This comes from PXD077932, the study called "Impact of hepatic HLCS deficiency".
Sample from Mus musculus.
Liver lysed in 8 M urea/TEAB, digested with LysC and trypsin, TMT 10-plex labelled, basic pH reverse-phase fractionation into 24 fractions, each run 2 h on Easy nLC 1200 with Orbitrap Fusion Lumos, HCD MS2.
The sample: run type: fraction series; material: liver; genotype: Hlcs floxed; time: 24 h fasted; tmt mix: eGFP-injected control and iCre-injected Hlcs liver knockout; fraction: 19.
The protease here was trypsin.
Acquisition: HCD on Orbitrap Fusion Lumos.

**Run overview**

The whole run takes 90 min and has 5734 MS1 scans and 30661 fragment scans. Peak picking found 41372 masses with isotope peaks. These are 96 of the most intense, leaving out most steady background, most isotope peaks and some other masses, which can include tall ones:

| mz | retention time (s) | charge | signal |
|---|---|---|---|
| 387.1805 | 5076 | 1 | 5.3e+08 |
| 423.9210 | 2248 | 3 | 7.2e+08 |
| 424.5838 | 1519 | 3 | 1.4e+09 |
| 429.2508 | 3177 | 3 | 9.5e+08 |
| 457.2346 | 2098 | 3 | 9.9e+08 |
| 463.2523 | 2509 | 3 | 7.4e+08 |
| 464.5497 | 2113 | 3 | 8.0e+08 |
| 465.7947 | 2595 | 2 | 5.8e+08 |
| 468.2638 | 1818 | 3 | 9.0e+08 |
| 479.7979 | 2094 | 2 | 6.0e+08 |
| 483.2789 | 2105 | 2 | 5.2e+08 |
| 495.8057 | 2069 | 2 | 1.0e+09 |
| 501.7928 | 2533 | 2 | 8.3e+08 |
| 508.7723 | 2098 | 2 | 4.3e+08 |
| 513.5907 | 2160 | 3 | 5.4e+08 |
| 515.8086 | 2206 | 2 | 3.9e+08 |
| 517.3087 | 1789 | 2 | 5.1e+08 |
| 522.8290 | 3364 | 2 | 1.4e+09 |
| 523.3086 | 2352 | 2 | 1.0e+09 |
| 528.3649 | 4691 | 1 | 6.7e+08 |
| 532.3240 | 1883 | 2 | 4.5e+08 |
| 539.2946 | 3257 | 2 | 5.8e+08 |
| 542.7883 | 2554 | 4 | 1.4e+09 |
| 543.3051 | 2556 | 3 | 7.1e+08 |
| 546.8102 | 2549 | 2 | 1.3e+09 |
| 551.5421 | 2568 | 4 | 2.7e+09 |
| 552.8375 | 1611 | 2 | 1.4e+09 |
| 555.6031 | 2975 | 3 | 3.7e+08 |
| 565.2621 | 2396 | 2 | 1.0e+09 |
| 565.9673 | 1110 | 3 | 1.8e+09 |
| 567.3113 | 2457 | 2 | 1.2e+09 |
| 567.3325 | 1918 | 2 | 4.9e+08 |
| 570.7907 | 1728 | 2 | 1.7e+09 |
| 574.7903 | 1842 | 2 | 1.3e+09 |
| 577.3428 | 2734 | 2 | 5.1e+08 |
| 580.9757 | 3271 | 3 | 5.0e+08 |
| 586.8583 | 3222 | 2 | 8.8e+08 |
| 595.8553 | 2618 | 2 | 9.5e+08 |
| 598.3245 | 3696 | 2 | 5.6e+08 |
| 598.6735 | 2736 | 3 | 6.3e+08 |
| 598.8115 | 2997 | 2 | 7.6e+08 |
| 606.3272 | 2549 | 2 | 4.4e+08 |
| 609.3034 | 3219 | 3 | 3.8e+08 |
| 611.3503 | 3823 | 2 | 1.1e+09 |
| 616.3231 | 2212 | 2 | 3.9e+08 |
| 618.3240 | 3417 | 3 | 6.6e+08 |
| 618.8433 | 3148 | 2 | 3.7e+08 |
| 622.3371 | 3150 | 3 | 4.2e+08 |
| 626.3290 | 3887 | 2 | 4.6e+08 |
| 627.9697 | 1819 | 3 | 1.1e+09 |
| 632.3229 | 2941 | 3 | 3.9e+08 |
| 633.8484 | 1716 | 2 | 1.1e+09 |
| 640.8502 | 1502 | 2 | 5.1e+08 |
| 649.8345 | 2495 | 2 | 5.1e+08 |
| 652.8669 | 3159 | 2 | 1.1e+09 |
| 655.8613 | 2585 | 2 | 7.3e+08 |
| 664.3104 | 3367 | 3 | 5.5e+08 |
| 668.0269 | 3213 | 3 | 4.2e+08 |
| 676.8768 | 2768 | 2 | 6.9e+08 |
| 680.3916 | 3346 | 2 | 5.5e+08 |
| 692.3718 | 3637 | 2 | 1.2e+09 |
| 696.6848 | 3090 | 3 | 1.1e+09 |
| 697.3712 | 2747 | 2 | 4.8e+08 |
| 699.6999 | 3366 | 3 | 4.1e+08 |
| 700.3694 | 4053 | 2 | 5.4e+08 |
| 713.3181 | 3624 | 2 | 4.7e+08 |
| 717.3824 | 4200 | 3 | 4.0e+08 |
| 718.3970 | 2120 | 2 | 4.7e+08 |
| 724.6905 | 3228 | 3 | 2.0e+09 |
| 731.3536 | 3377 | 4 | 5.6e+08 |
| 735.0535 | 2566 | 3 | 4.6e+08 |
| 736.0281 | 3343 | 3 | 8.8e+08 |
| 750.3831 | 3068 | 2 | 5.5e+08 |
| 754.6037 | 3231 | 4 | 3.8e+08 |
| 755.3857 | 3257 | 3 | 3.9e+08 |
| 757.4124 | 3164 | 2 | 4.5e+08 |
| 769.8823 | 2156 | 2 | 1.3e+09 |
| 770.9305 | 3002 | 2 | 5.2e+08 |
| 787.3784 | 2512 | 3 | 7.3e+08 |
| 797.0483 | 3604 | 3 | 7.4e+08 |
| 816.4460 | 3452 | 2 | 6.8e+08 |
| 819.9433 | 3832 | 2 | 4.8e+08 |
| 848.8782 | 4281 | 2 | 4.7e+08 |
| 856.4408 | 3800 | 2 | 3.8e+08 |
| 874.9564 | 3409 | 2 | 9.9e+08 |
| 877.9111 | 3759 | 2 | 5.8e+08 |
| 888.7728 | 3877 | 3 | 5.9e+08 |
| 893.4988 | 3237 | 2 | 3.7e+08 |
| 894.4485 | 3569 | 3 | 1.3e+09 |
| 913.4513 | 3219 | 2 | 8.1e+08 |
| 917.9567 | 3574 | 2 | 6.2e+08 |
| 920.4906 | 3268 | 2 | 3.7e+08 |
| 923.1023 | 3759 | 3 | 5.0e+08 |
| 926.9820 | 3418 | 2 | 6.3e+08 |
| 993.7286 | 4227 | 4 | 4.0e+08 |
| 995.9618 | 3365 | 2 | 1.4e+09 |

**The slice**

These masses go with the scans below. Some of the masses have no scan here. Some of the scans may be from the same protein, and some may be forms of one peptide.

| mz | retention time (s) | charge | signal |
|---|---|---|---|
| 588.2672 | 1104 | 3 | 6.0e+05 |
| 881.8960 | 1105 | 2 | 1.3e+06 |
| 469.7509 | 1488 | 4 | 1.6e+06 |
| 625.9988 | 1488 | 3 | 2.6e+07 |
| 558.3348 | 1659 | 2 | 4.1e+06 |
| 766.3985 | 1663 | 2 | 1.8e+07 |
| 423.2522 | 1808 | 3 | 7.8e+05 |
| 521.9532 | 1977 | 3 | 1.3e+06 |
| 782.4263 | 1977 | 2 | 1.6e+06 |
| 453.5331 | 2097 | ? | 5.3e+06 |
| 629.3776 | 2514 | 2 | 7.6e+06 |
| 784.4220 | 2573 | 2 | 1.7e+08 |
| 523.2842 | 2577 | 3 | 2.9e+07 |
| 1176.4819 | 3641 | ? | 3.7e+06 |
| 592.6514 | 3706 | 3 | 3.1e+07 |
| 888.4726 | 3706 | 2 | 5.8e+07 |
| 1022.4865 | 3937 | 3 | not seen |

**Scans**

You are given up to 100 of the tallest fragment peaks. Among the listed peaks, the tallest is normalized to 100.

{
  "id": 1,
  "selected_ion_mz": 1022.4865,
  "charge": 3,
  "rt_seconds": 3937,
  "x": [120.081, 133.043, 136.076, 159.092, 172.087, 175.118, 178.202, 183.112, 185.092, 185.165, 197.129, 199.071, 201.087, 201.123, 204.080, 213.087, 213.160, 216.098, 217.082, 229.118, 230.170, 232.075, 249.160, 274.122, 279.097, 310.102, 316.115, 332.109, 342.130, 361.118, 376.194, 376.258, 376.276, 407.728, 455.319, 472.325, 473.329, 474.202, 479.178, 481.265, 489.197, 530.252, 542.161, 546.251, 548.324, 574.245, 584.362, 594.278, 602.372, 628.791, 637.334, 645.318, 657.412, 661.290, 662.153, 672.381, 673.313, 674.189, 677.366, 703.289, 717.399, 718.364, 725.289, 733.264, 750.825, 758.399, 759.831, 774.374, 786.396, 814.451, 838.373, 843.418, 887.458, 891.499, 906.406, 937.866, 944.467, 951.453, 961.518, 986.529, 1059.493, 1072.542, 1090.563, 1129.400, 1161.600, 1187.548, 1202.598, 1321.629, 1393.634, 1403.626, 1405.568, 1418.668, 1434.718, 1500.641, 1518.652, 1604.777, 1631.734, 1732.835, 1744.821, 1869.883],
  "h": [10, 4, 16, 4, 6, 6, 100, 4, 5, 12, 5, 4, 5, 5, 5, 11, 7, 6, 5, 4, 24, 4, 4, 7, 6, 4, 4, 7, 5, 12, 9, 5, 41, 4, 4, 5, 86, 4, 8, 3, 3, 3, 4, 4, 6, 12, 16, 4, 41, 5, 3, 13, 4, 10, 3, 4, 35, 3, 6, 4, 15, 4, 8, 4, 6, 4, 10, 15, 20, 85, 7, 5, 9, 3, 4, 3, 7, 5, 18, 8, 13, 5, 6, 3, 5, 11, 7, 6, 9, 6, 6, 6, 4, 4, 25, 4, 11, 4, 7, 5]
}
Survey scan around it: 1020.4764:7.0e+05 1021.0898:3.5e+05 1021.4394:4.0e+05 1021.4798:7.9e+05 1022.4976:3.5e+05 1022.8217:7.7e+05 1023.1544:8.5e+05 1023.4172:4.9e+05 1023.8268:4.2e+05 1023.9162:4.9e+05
Ion assignments: 376.28 (y1), 473.33 (y2), 602.37 (y3), 717.40 (y4), 814.45 (y5), 407.73 (y5(2+)), 961.52 (y6), 481.27 (y6(2+)), 1090.56 (y7), 1161.60 (y8), 1321.63 (y9), 1434.72 (y10), 274.12 (b2), 574.25 (b4), 673.31 (b5), 786.40 (b6), 843.42 (b7), 944.47 (b8), 1059.49 (b9), 530.25 (b9(2+)), 1187.55 (b10), 594.28 (b10(2+)), 1403.63 (b12), 1518.65 (b13), 759.83 (b13(2+)), 1631.73 (b14), 1744.82 (b15), 455.32 (y2-18), 584.36 (y3-18), 1072.54 (y7-18), 628.79 (b11-18(2+)), 1500.64 (b13-18), 750.83 (b13-18(2+)), 546.25 (a4), 645.32 (a5), 758.40 (a6), 185.09 (int. PD-28), 185.17 (int. VL-28), 199.07 (int. TD-18), 201.09 (int. AE), 201.12 (int. DI-28), 204.08 (int. C(+57.02)A-28), 213.09 (int. PD), 213.16 (int. VL), 216.10 (int. QS), 217.08 (int. TD), 229.12 (int. DI), 232.08 (int. C(+57.02)A), 332.11 (int. SED), 342.13 (int. PDE), 361.12 (int. C(+57.02)AE), 474.20 (int. LC(+57.02)AE), 489.20 (int. EFPD), 120.08 (immonium F), 133.04 (immonium C(cam)), 136.08 (immonium Y), 230.17 (cleaved tag)
Peptide: LC(+57.02)YHVLGTDQSEDILC(+57.02)AEFPDEPK(+229.16)
Chance of being right: 99%
Protein: Prolyl endopeptidase (Prep, Q9QUR6)

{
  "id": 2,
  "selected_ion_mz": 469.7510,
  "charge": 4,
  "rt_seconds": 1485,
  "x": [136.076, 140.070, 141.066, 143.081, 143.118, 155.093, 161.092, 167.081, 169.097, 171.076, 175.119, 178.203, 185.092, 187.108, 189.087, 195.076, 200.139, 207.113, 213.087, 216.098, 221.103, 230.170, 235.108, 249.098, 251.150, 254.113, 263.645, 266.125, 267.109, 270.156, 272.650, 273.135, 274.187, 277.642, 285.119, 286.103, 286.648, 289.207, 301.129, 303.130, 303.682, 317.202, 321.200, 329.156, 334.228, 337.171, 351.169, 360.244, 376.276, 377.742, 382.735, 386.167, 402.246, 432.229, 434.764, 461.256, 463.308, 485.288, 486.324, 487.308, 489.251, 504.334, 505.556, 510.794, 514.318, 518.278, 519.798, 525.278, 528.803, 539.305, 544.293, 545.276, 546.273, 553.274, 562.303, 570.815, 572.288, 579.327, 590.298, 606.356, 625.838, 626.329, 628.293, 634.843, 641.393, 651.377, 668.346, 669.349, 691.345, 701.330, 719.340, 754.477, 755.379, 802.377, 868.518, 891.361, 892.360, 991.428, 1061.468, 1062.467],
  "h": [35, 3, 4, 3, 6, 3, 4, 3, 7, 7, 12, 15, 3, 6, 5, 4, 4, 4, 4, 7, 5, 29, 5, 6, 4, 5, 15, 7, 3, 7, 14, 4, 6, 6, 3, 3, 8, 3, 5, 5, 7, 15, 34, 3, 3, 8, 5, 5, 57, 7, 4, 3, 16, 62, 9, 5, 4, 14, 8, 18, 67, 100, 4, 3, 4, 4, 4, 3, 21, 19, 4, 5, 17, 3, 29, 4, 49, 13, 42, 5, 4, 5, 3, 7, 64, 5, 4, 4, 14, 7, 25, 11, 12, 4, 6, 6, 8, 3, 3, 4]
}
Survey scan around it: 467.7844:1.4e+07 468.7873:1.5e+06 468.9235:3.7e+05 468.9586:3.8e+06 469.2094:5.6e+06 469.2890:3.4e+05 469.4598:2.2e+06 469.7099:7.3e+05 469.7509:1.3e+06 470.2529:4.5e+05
Ion assignments: 376.28 (y1), 504.33 (y2), 641.39 (y3), 321.20 (y3(2+)), 754.48 (y4), 377.74 (y4(2+)), 868.52 (y5), 434.76 (y5(2+)), 485.29 (y6(2+)), 528.80 (y7(2+)), 579.33 (y8(2+)), 317.20 (b1), 432.23 (b2), 489.25 (b3), 590.30 (b4), 719.34 (b5), 486.32 (y2-18), 487.31 (y2-17), 519.80 (y7-18(2+)), 570.82 (y8-17(2+)), 634.84 (y9-18(2+)), 572.29 (b4-18), 701.33 (b5-18), 802.38 (b6-18), 289.21 (a1), 461.26 (a3), 562.30 (a4), 691.35 (a5), 161.09 (int. TS-28), 171.08 (int. TS-18), 189.09 (int. TS), 216.10 (int. TN), 251.15 (int. LH), 266.13 (int. HQ), 285.12 (int. STN-18), 303.13 (int. STN), 230.17 (cleaved tag)
Peptide: (+229.16)-SDGTETSTNLHQK(+229.16)
Chance of being right: 99%
Protein: Prolyl endopeptidase (Prep, Q9QUR6)

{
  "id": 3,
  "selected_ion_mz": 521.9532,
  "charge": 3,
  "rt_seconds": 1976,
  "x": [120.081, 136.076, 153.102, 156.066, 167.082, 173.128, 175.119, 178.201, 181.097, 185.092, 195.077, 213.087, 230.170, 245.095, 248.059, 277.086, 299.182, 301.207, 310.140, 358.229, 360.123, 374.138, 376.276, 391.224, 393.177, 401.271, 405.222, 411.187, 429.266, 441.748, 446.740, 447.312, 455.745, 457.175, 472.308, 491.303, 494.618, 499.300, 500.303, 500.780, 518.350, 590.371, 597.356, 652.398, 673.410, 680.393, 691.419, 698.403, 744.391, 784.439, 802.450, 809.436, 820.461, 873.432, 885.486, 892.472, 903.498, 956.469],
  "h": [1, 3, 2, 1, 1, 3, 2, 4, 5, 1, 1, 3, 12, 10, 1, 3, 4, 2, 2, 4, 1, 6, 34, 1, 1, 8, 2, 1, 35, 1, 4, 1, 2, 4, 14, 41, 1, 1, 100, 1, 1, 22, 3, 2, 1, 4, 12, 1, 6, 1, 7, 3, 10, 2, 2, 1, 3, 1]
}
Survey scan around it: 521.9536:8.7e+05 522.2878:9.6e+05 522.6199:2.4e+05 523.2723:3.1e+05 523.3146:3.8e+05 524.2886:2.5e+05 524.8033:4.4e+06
Ion assignments: 376.28 (y1), 491.30 (y2), 590.37 (y3), 691.42 (y4), 820.46 (y5), 301.21 (b1), 358.23 (b2), 429.27 (b3), 500.30 (b4), 597.36 (b5), 744.39 (b6), 873.43 (b7), 673.41 (y4-18), 802.45 (y5-18), 903.50 (y6-64), 680.39 (b6-64), 809.44 (b7-64), 956.47 (b8-18), 401.27 (a3), 472.31 (a4), 245.10 (int. PM(+15.99)), 277.09 (int. M(+15.99)E), 374.14 (int. PM(+15.99)E), 230.17 (cleaved tag)
Peptide: (+229.16)-AGAAPM(+15.99)ETVDK(+229.16)
Chance of being right: 99%
Protein: Selenoprotein H (Selenoh, Q3UQA7)

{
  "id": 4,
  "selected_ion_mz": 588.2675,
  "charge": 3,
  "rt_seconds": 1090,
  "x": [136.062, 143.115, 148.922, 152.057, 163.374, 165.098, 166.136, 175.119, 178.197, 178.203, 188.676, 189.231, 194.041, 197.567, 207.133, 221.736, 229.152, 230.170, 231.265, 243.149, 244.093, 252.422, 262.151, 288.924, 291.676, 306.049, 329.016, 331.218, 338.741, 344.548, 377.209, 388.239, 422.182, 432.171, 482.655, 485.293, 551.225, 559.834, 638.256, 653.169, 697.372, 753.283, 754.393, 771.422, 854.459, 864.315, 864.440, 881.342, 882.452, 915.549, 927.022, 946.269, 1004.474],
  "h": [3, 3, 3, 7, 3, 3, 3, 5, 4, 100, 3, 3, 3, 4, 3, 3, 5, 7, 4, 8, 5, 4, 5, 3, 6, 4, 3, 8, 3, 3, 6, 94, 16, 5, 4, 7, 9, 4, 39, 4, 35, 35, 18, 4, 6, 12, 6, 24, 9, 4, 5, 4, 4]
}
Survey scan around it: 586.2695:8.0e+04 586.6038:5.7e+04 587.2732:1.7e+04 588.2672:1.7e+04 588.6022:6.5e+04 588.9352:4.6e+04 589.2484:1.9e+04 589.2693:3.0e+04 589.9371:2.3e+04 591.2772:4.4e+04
Ion assignments: 175.12 (y1), 262.15 (y2), 422.18 (y3), 551.23 (y4), 638.26 (y5), 753.28 (y6), 881.34 (y7), 331.22 (b1), 388.24 (b2), 485.29 (b3), 697.37 (b5), 754.39 (b6), 882.45 (b7), 864.32 (y7-17), 432.17 (y7-18(2+)), 864.44 (b7-18), 854.46 (a7), 244.09 (int. QD), 230.17 (cleaved tag)
Peptide: (+229.16)-TGPPDGQQDSEC(+57.02)SR
Chance of being right: 99%
Protein: Gamma-taxilin (Txlng, Q8BHN1)

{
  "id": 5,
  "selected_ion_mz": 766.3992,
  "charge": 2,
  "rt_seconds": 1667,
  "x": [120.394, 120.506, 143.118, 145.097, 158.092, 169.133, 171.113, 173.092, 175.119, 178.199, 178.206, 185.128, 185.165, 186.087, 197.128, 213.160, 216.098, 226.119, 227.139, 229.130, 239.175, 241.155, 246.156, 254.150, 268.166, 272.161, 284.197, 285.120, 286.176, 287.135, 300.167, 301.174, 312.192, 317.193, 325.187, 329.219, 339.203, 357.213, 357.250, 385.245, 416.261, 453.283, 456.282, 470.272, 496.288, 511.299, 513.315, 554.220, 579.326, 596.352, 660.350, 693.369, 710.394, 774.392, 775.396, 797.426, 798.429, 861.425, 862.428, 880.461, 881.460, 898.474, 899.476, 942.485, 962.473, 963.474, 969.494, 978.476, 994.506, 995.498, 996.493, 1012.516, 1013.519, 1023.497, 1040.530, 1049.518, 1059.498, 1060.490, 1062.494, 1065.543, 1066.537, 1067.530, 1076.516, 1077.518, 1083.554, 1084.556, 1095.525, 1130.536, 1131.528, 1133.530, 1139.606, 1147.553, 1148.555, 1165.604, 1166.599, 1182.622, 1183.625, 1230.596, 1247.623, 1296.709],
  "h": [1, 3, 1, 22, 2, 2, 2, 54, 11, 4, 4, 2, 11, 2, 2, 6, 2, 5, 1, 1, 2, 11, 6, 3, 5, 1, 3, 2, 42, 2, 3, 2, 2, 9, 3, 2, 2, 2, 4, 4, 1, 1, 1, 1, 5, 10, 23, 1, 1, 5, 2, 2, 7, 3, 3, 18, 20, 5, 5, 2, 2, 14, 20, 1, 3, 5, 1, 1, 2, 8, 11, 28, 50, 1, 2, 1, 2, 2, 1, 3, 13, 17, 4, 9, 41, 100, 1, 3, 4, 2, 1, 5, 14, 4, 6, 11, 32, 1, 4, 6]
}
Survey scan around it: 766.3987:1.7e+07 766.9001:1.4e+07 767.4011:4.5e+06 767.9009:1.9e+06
Ion assignments: no ion series assigned
Peptide: unassigned

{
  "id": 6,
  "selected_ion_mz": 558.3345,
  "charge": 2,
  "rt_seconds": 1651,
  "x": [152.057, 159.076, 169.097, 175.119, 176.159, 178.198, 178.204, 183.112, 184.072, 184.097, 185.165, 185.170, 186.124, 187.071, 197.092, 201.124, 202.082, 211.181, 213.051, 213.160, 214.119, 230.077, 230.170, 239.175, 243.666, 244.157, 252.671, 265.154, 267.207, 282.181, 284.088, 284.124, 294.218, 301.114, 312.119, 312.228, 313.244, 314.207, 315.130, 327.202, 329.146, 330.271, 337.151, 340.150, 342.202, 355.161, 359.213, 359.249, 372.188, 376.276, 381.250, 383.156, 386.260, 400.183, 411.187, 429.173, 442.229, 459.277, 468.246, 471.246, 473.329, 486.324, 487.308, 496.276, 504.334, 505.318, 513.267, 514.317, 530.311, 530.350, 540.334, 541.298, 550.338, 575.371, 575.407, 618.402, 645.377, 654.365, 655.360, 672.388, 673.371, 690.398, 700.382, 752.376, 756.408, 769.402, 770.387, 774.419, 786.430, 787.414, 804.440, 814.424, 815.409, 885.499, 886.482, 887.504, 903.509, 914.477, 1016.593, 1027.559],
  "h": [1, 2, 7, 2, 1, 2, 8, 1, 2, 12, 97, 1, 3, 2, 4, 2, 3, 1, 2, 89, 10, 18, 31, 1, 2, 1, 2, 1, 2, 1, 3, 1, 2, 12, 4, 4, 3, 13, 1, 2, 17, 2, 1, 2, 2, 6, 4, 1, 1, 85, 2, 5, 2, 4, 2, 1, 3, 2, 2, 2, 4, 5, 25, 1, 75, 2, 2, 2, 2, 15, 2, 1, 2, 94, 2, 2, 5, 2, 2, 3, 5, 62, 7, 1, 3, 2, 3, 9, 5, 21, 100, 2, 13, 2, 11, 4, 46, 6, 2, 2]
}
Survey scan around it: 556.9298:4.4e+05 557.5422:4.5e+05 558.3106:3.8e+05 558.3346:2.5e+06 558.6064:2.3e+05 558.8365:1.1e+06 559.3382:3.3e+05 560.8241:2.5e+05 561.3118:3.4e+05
Ion assignments: 376.28 (y1), 504.33 (y2), 575.37 (y3), 690.40 (y4), 804.44 (y5), 903.51 (y6), 1016.59 (y7), 213.16 (b2), 312.23 (b3), 541.30 (b5), 359.25 (y1-17), 486.32 (y2-18), 487.31 (y2-17), 672.39 (y4-18), 673.37 (y4-17), 786.43 (y5-18), 787.41 (y5-17), 885.50 (y6-18), 886.48 (y6-17), 294.22 (b3-18), 185.17 (a2), 159.08 (int. DA-28), 186.12 (int. VN-28), 187.07 (int. DA), 202.08 (int. ND-28), 214.12 (int. VN), 230.08 (int. ND), 301.11 (int. NDA), 315.13 (int. DAQ), 327.20 (int. LVN), 329.15 (int. VND), 400.18 (int. VNDA), 429.17 (int. NDAQ), 442.23 (int. LVND), 230.17 (cleaved tag)
Peptide: VLVNDAQK(+229.16)
Chance of being right: 99%
Protein: Transcription intermediary factor 1-beta (Trim28, Q62318)

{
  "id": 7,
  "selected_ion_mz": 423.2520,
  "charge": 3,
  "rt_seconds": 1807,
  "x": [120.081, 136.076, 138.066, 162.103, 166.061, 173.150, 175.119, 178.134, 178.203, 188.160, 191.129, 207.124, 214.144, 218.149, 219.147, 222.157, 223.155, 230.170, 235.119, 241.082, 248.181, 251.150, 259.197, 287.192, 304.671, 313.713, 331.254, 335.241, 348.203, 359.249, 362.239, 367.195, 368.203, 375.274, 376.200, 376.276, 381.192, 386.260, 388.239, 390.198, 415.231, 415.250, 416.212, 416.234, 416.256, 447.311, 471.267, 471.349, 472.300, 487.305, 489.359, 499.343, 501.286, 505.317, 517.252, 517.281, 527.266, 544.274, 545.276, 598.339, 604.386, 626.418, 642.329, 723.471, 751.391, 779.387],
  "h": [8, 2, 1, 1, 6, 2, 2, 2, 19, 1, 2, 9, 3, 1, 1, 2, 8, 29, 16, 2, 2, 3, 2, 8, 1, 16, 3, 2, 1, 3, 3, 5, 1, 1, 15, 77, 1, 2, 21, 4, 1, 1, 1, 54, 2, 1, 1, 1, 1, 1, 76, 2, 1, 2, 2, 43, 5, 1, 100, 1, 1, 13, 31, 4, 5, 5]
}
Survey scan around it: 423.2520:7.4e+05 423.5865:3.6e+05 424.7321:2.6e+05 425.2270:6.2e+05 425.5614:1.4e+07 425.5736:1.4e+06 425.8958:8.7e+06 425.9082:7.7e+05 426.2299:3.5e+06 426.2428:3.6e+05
Ion assignments: 376.28 (y1), 489.36 (y2), 626.42 (y3), 313.71 (y3(2+)), 723.47 (y4), 362.24 (y4(2+)), 287.19 (b1), 416.23 (b2), 545.28 (b3), 642.33 (b4), 779.39 (b5), 390.20 (b5(2+)), 359.25 (y1-17), 471.35 (y2-18), 527.27 (b3-18), 381.19 (b5-18(2+)), 259.20 (a1), 388.24 (a2), 517.28 (a3), 751.39 (a5), 207.12 (int. PH-28), 223.16 (int. HI-28), 235.12 (int. PH), 251.15 (int. HI), 348.20 (int. PHI), 230.17 (cleaved tag)
Peptide: (+229.16)-GEEPHIK(+229.16)
Chance of being right: 99%
Protein: Transcription factor SOX-5 (Sox5, P35710)

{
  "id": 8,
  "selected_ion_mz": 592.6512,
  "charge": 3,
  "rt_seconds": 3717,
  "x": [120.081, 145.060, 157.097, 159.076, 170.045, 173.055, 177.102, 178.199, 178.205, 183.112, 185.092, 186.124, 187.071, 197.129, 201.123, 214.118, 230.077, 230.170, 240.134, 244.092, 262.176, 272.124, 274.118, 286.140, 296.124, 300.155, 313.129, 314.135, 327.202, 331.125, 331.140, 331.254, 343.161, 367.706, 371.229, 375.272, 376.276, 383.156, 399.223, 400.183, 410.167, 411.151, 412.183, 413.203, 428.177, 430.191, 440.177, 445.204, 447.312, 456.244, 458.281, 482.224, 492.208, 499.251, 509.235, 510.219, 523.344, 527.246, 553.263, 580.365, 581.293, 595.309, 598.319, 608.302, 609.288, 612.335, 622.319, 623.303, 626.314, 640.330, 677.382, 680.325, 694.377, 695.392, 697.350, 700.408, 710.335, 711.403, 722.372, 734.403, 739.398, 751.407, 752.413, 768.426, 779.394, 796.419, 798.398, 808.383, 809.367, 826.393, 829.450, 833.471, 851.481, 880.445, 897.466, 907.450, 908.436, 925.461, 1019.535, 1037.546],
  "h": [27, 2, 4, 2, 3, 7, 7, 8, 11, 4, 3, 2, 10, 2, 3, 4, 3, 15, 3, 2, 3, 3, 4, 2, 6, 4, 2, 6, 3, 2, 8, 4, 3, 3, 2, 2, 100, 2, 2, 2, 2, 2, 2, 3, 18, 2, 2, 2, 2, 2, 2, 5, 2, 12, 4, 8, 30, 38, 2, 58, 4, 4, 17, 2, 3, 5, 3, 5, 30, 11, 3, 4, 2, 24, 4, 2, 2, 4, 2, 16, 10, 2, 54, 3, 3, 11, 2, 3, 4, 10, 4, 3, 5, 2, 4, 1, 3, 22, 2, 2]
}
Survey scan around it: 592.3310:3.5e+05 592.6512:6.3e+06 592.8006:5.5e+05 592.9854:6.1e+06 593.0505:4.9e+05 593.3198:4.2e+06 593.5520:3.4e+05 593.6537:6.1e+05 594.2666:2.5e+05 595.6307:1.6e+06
Ion assignments: 376.28 (y1), 523.34 (y2), 262.18 (y2(2+)), 580.37 (y3), 695.39 (y4), 752.41 (y5), 851.48 (y6), 1037.55 (y8), 197.13 (b2), 413.20 (b4), 527.25 (b5), 626.31 (b6), 739.40 (b7), 796.42 (b8), 925.46 (b9), 677.38 (y4-18), 734.40 (y5-18), 367.71 (y5-18(2+)), 833.47 (y6-18), 1019.54 (y8-18), 509.24 (b5-18), 510.22 (b5-17), 608.30 (b6-18), 609.29 (b6-17), 722.37 (b7-17), 779.39 (b8-17), 907.45 (b9-18), 908.44 (b9-17), 499.25 (a5), 598.32 (a6), 711.40 (a7), 768.43 (a8), 897.47 (a9), 145.06 (int. GD-28), 157.10 (int. VG), 159.08 (int. GE-28), 173.06 (int. GD), 185.09 (int. PS), 186.12 (int. NV-28), 187.07 (int. GE), 214.12 (int. NV), 230.08 (int. GDG), 244.09 (int. EN), 272.12 (int. VGD), 286.14 (int. GEV), 296.12 (int. PSE-18), 300.16 (int. LGE), 314.14 (int. PSE), 327.20 (int. NVL), 331.13 (int. SEN), 343.16 (int. ENV), 399.22 (int. VLGE), 428.18 (int. PSEN), 430.19 (int. SENV), 456.24 (int. ENVL), 640.33 (int. PSENVL), 120.08 (immonium F), 230.17 (cleaved tag)
Peptide: VPSENVLGEVGDGFK(+229.16)
Chance of being right: 99%
Protein: Very long-chain specific acyl-CoA dehydrogenase, mitochondrial (Acadvl, P50544)

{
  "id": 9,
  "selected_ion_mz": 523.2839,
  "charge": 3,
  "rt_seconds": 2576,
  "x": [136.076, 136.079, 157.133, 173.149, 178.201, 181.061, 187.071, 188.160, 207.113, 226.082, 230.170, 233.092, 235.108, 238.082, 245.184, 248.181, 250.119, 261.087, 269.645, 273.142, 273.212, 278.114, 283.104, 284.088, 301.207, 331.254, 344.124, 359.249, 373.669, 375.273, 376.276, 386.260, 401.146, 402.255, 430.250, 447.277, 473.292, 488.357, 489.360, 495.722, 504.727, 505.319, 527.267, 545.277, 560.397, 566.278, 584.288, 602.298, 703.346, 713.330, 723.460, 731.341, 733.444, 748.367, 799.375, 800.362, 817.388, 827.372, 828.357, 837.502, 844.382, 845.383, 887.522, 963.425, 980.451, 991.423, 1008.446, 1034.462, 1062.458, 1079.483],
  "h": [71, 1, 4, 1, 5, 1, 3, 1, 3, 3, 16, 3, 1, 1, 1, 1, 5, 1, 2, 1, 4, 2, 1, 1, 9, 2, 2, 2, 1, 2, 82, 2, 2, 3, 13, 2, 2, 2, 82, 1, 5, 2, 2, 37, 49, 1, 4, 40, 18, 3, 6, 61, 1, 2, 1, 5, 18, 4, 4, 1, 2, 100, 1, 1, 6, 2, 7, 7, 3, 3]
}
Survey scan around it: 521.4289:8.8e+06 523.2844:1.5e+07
Ion assignments: 376.28 (y1), 489.36 (y2), 245.18 (y2(2+)), 560.40 (y3), 723.46 (y4), 837.50 (y5), 301.21 (b1), 430.25 (b2), 545.28 (b3), 602.30 (b4), 731.34 (b5), 845.38 (b6), 1008.45 (b7), 1079.48 (b8), 359.25 (y1-17), 527.27 (b3-18), 584.29 (b4-18), 713.33 (b5-18), 827.37 (b6-18), 828.36 (b6-17), 991.42 (b7-17), 1062.46 (b8-17), 273.21 (a1), 402.26 (a2), 703.35 (a5), 817.39 (a6), 980.45 (a7), 187.07 (int. GE), 207.11 (int. YA-28), 235.11 (int. YA), 250.12 (int. NY-28), 278.11 (int. NY), 136.08 (immonium Y), 230.17 (cleaved tag)
Peptide: (+229.16)-AEDGENYAIK(+229.16)
Chance of being right: 99%
Protein: Tubulin-specific chaperone A (Tbca, P48428)

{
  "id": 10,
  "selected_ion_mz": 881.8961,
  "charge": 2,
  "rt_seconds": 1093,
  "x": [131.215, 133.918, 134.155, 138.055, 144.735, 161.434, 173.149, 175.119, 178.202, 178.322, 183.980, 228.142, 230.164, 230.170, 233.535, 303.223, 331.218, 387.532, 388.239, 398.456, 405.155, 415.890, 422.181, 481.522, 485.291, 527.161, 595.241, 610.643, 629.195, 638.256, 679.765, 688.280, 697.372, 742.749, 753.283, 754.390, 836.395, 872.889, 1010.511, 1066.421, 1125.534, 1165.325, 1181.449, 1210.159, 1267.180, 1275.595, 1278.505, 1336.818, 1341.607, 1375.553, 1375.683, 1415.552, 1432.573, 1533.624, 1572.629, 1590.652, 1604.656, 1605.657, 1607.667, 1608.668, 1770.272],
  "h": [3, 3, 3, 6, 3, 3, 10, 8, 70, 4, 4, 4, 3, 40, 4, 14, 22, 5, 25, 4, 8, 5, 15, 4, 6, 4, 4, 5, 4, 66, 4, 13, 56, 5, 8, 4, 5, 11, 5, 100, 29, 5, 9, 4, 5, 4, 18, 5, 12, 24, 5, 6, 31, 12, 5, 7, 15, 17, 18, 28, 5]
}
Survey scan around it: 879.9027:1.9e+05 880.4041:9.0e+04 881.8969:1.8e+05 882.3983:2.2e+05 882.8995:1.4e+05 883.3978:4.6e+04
The same neutral mass as scan 4, in a different charge state and at about the same time. Shared peaks include scan 4's b2, b3, b5, b6, y1, y3, y5 and y6.
Ion assignments: 175.12 (y1), 422.18 (y3), 638.26 (y5), 753.28 (y6), 1066.42 (y9), 1181.45 (y10), 1278.51 (y11), 1375.55 (y12), 688.28 (y12(2+)), 1432.57 (y13), 331.22 (b1), 388.24 (b2), 485.29 (b3), 697.37 (b5), 754.39 (b6), 1010.51 (b8), 1125.53 (b9), 1341.61 (b11), 405.16 (y3-17), 679.77 (y12-17(2+)), 1415.55 (y13-17), 303.22 (a1), 872.89 (parent-18(2+)), 230.17 (cleaved tag)
Peptide: (+229.16)-TGPPDGQQDSEC(+57.02)SR
Chance of being right: 99%
Protein: Gamma-taxilin (Txlng, Q8BHN1)

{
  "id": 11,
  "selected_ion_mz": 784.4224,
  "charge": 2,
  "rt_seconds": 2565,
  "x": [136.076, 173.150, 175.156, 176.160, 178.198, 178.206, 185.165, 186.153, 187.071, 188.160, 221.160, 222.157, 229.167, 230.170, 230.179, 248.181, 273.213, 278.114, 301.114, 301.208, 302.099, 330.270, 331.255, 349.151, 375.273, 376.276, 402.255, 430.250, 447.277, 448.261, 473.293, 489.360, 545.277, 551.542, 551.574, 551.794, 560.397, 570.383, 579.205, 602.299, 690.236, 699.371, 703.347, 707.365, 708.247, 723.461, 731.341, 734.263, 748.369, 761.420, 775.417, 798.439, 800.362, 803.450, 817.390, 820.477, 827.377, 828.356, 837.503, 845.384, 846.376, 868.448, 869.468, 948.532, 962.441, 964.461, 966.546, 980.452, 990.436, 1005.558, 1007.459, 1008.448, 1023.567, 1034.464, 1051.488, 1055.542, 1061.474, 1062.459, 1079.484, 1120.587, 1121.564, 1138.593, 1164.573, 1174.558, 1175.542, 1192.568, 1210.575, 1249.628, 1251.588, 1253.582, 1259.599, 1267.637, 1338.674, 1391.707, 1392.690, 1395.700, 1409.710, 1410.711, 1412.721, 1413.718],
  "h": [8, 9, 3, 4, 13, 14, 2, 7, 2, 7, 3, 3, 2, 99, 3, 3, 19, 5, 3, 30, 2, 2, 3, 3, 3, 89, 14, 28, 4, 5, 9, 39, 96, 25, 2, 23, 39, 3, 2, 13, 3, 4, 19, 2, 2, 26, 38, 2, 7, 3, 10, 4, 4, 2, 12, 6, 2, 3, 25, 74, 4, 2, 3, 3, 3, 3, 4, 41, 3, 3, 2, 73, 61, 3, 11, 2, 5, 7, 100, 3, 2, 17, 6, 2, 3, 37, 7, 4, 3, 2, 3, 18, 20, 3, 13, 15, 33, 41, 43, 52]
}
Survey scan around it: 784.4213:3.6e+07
The same neutral mass as scan 9, at another charge and at about the same time. Shared peaks include that scan's b6, b7, b8, y1, y2, y3, y4 and y5.
Ion assignments: 376.28 (y1), 489.36 (y2), 560.40 (y3), 723.46 (y4), 837.50 (y5), 966.55 (y6), 1023.57 (y7), 1138.59 (y8), 1267.64 (y9), 301.21 (b1), 430.25 (b2), 545.28 (b3), 602.30 (b4), 731.34 (b5), 845.38 (b6), 1008.45 (b7), 1079.48 (b8), 1192.57 (b9), 820.48 (y5-17), 948.53 (y6-18), 1005.56 (y7-18), 1120.59 (y8-18), 1121.56 (y8-17), 1249.63 (y9-18), 827.38 (b6-18), 828.36 (b6-17), 990.44 (b7-18), 1061.47 (b8-18), 1062.46 (b8-17), 1174.56 (b9-18), 1175.54 (b9-17), 273.21 (a1), 402.26 (a2), 703.35 (a5), 817.39 (a6), 980.45 (a7), 1051.49 (a8), 1164.57 (a9), 775.42 (parent-18(2+)), 187.07 (int. GE), 278.11 (int. NY), 301.11 (int. GEN), 302.10 (int. EDG), 349.15 (int. NYA), 136.08 (immonium Y), 230.17 (cleaved tag)
Peptide: (+229.16)-AEDGENYAIK(+229.16)
Chance of being right: 99%
Protein: Tubulin-specific chaperone A (Tbca, P48428)

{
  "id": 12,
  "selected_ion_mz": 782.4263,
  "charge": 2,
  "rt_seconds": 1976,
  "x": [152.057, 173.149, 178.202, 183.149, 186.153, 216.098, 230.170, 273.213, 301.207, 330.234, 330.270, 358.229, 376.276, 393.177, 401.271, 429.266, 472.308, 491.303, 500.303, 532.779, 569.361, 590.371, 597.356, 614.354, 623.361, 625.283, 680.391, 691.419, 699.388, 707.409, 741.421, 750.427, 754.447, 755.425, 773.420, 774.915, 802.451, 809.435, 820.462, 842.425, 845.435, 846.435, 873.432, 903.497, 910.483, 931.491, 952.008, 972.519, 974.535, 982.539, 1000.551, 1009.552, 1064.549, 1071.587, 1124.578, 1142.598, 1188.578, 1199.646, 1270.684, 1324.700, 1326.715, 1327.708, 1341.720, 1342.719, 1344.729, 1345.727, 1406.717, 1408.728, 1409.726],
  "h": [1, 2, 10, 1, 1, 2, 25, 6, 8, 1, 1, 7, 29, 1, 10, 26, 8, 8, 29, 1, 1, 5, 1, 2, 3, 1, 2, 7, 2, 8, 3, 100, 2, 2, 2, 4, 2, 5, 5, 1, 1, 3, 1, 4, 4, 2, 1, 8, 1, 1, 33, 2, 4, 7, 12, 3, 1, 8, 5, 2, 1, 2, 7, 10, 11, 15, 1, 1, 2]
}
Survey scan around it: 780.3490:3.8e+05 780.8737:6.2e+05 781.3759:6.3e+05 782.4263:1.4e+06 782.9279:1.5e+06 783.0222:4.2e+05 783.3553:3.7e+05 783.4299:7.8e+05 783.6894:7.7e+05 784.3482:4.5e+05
The same neutral mass as scan 3, in a different charge state and at about the same time. Shared peaks include that scan's b4, b5, b7, y1, y2, y3, y4 and y5.
Ion assignments: 376.28 (y1), 491.30 (y2), 590.37 (y3), 691.42 (y4), 820.46 (y5), 1064.55 (y7), 532.78 (y7(2+)), 301.21 (b1), 358.23 (b2), 429.27 (b3), 500.30 (b4), 597.36 (b5), 873.43 (b7), 1188.58 (b10), 802.45 (y5-18), 903.50 (y6-64), 1000.55 (y7-64), 1071.59 (y8-64), 1199.65 (y10-64), 680.39 (b6-64), 809.44 (b7-64), 910.48 (b8-64), 1009.55 (b9-64), 1124.58 (b10-64), 273.21 (a1), 330.23 (a2), 401.27 (a3), 472.31 (a4), 569.36 (a5), 845.44 (a7), 750.43 (parent-64(2+)), 773.42 (parent-18(2+)), 230.17 (cleaved tag)
Peptide: (+229.16)-AGAAPM(+15.99)ETVDK(+229.16)
Chance of being right: 99%
Protein: Selenoprotein H (Selenoh, Q3UQA7)

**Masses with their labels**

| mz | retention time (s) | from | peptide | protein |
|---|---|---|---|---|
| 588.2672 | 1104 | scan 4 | (+229.16)-TGPPDGQQDSEC(+57.02)SR | Txlng |
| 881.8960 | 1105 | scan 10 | (+229.16)-TGPPDGQQDSEC(+57.02)SR | Txlng |
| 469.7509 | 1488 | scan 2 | (+229.16)-SDGTETSTNLHQK(+229.16) | Prep |
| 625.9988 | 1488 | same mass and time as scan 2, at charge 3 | (+229.16)-SDGTETSTNLHQK(+229.16) | Prep |
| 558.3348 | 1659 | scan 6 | VLVNDAQK(+229.16) | Trim28 |
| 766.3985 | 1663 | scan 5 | not assigned | - |
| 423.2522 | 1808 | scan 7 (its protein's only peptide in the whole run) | (+229.16)-GEEPHIK(+229.16) | Sox5 (rests on one peptide) |
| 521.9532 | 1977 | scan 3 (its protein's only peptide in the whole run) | (+229.16)-AGAAPM(+15.99)ETVDK(+229.16) | Selenoh (rests on one peptide) |
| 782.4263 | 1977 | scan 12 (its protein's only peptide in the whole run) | (+229.16)-AGAAPM(+15.99)ETVDK(+229.16) | Selenoh (rests on one peptide) |
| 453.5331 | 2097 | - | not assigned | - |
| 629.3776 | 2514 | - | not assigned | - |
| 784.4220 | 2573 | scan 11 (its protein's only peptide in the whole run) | (+229.16)-AEDGENYAIK(+229.16) | Tbca (rests on one peptide) |
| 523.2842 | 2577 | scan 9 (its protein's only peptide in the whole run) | (+229.16)-AEDGENYAIK(+229.16) | Tbca (rests on one peptide) |
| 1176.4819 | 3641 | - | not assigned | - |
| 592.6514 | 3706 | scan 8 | VPSENVLGEVGDGFK(+229.16) | Acadvl |
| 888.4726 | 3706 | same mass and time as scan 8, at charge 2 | VPSENVLGEVGDGFK(+229.16) | Acadvl |
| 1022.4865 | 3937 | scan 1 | LC(+57.02)YHVLGTDQSEDILC(+57.02)AEFPDEPK(+229.16) | Prep |

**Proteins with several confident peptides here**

- Scans 1 and 2: 2 peptides of Prolyl endopeptidase (Prep, Q9QUR6). These scans cover residues 197-233 of its 710 residues.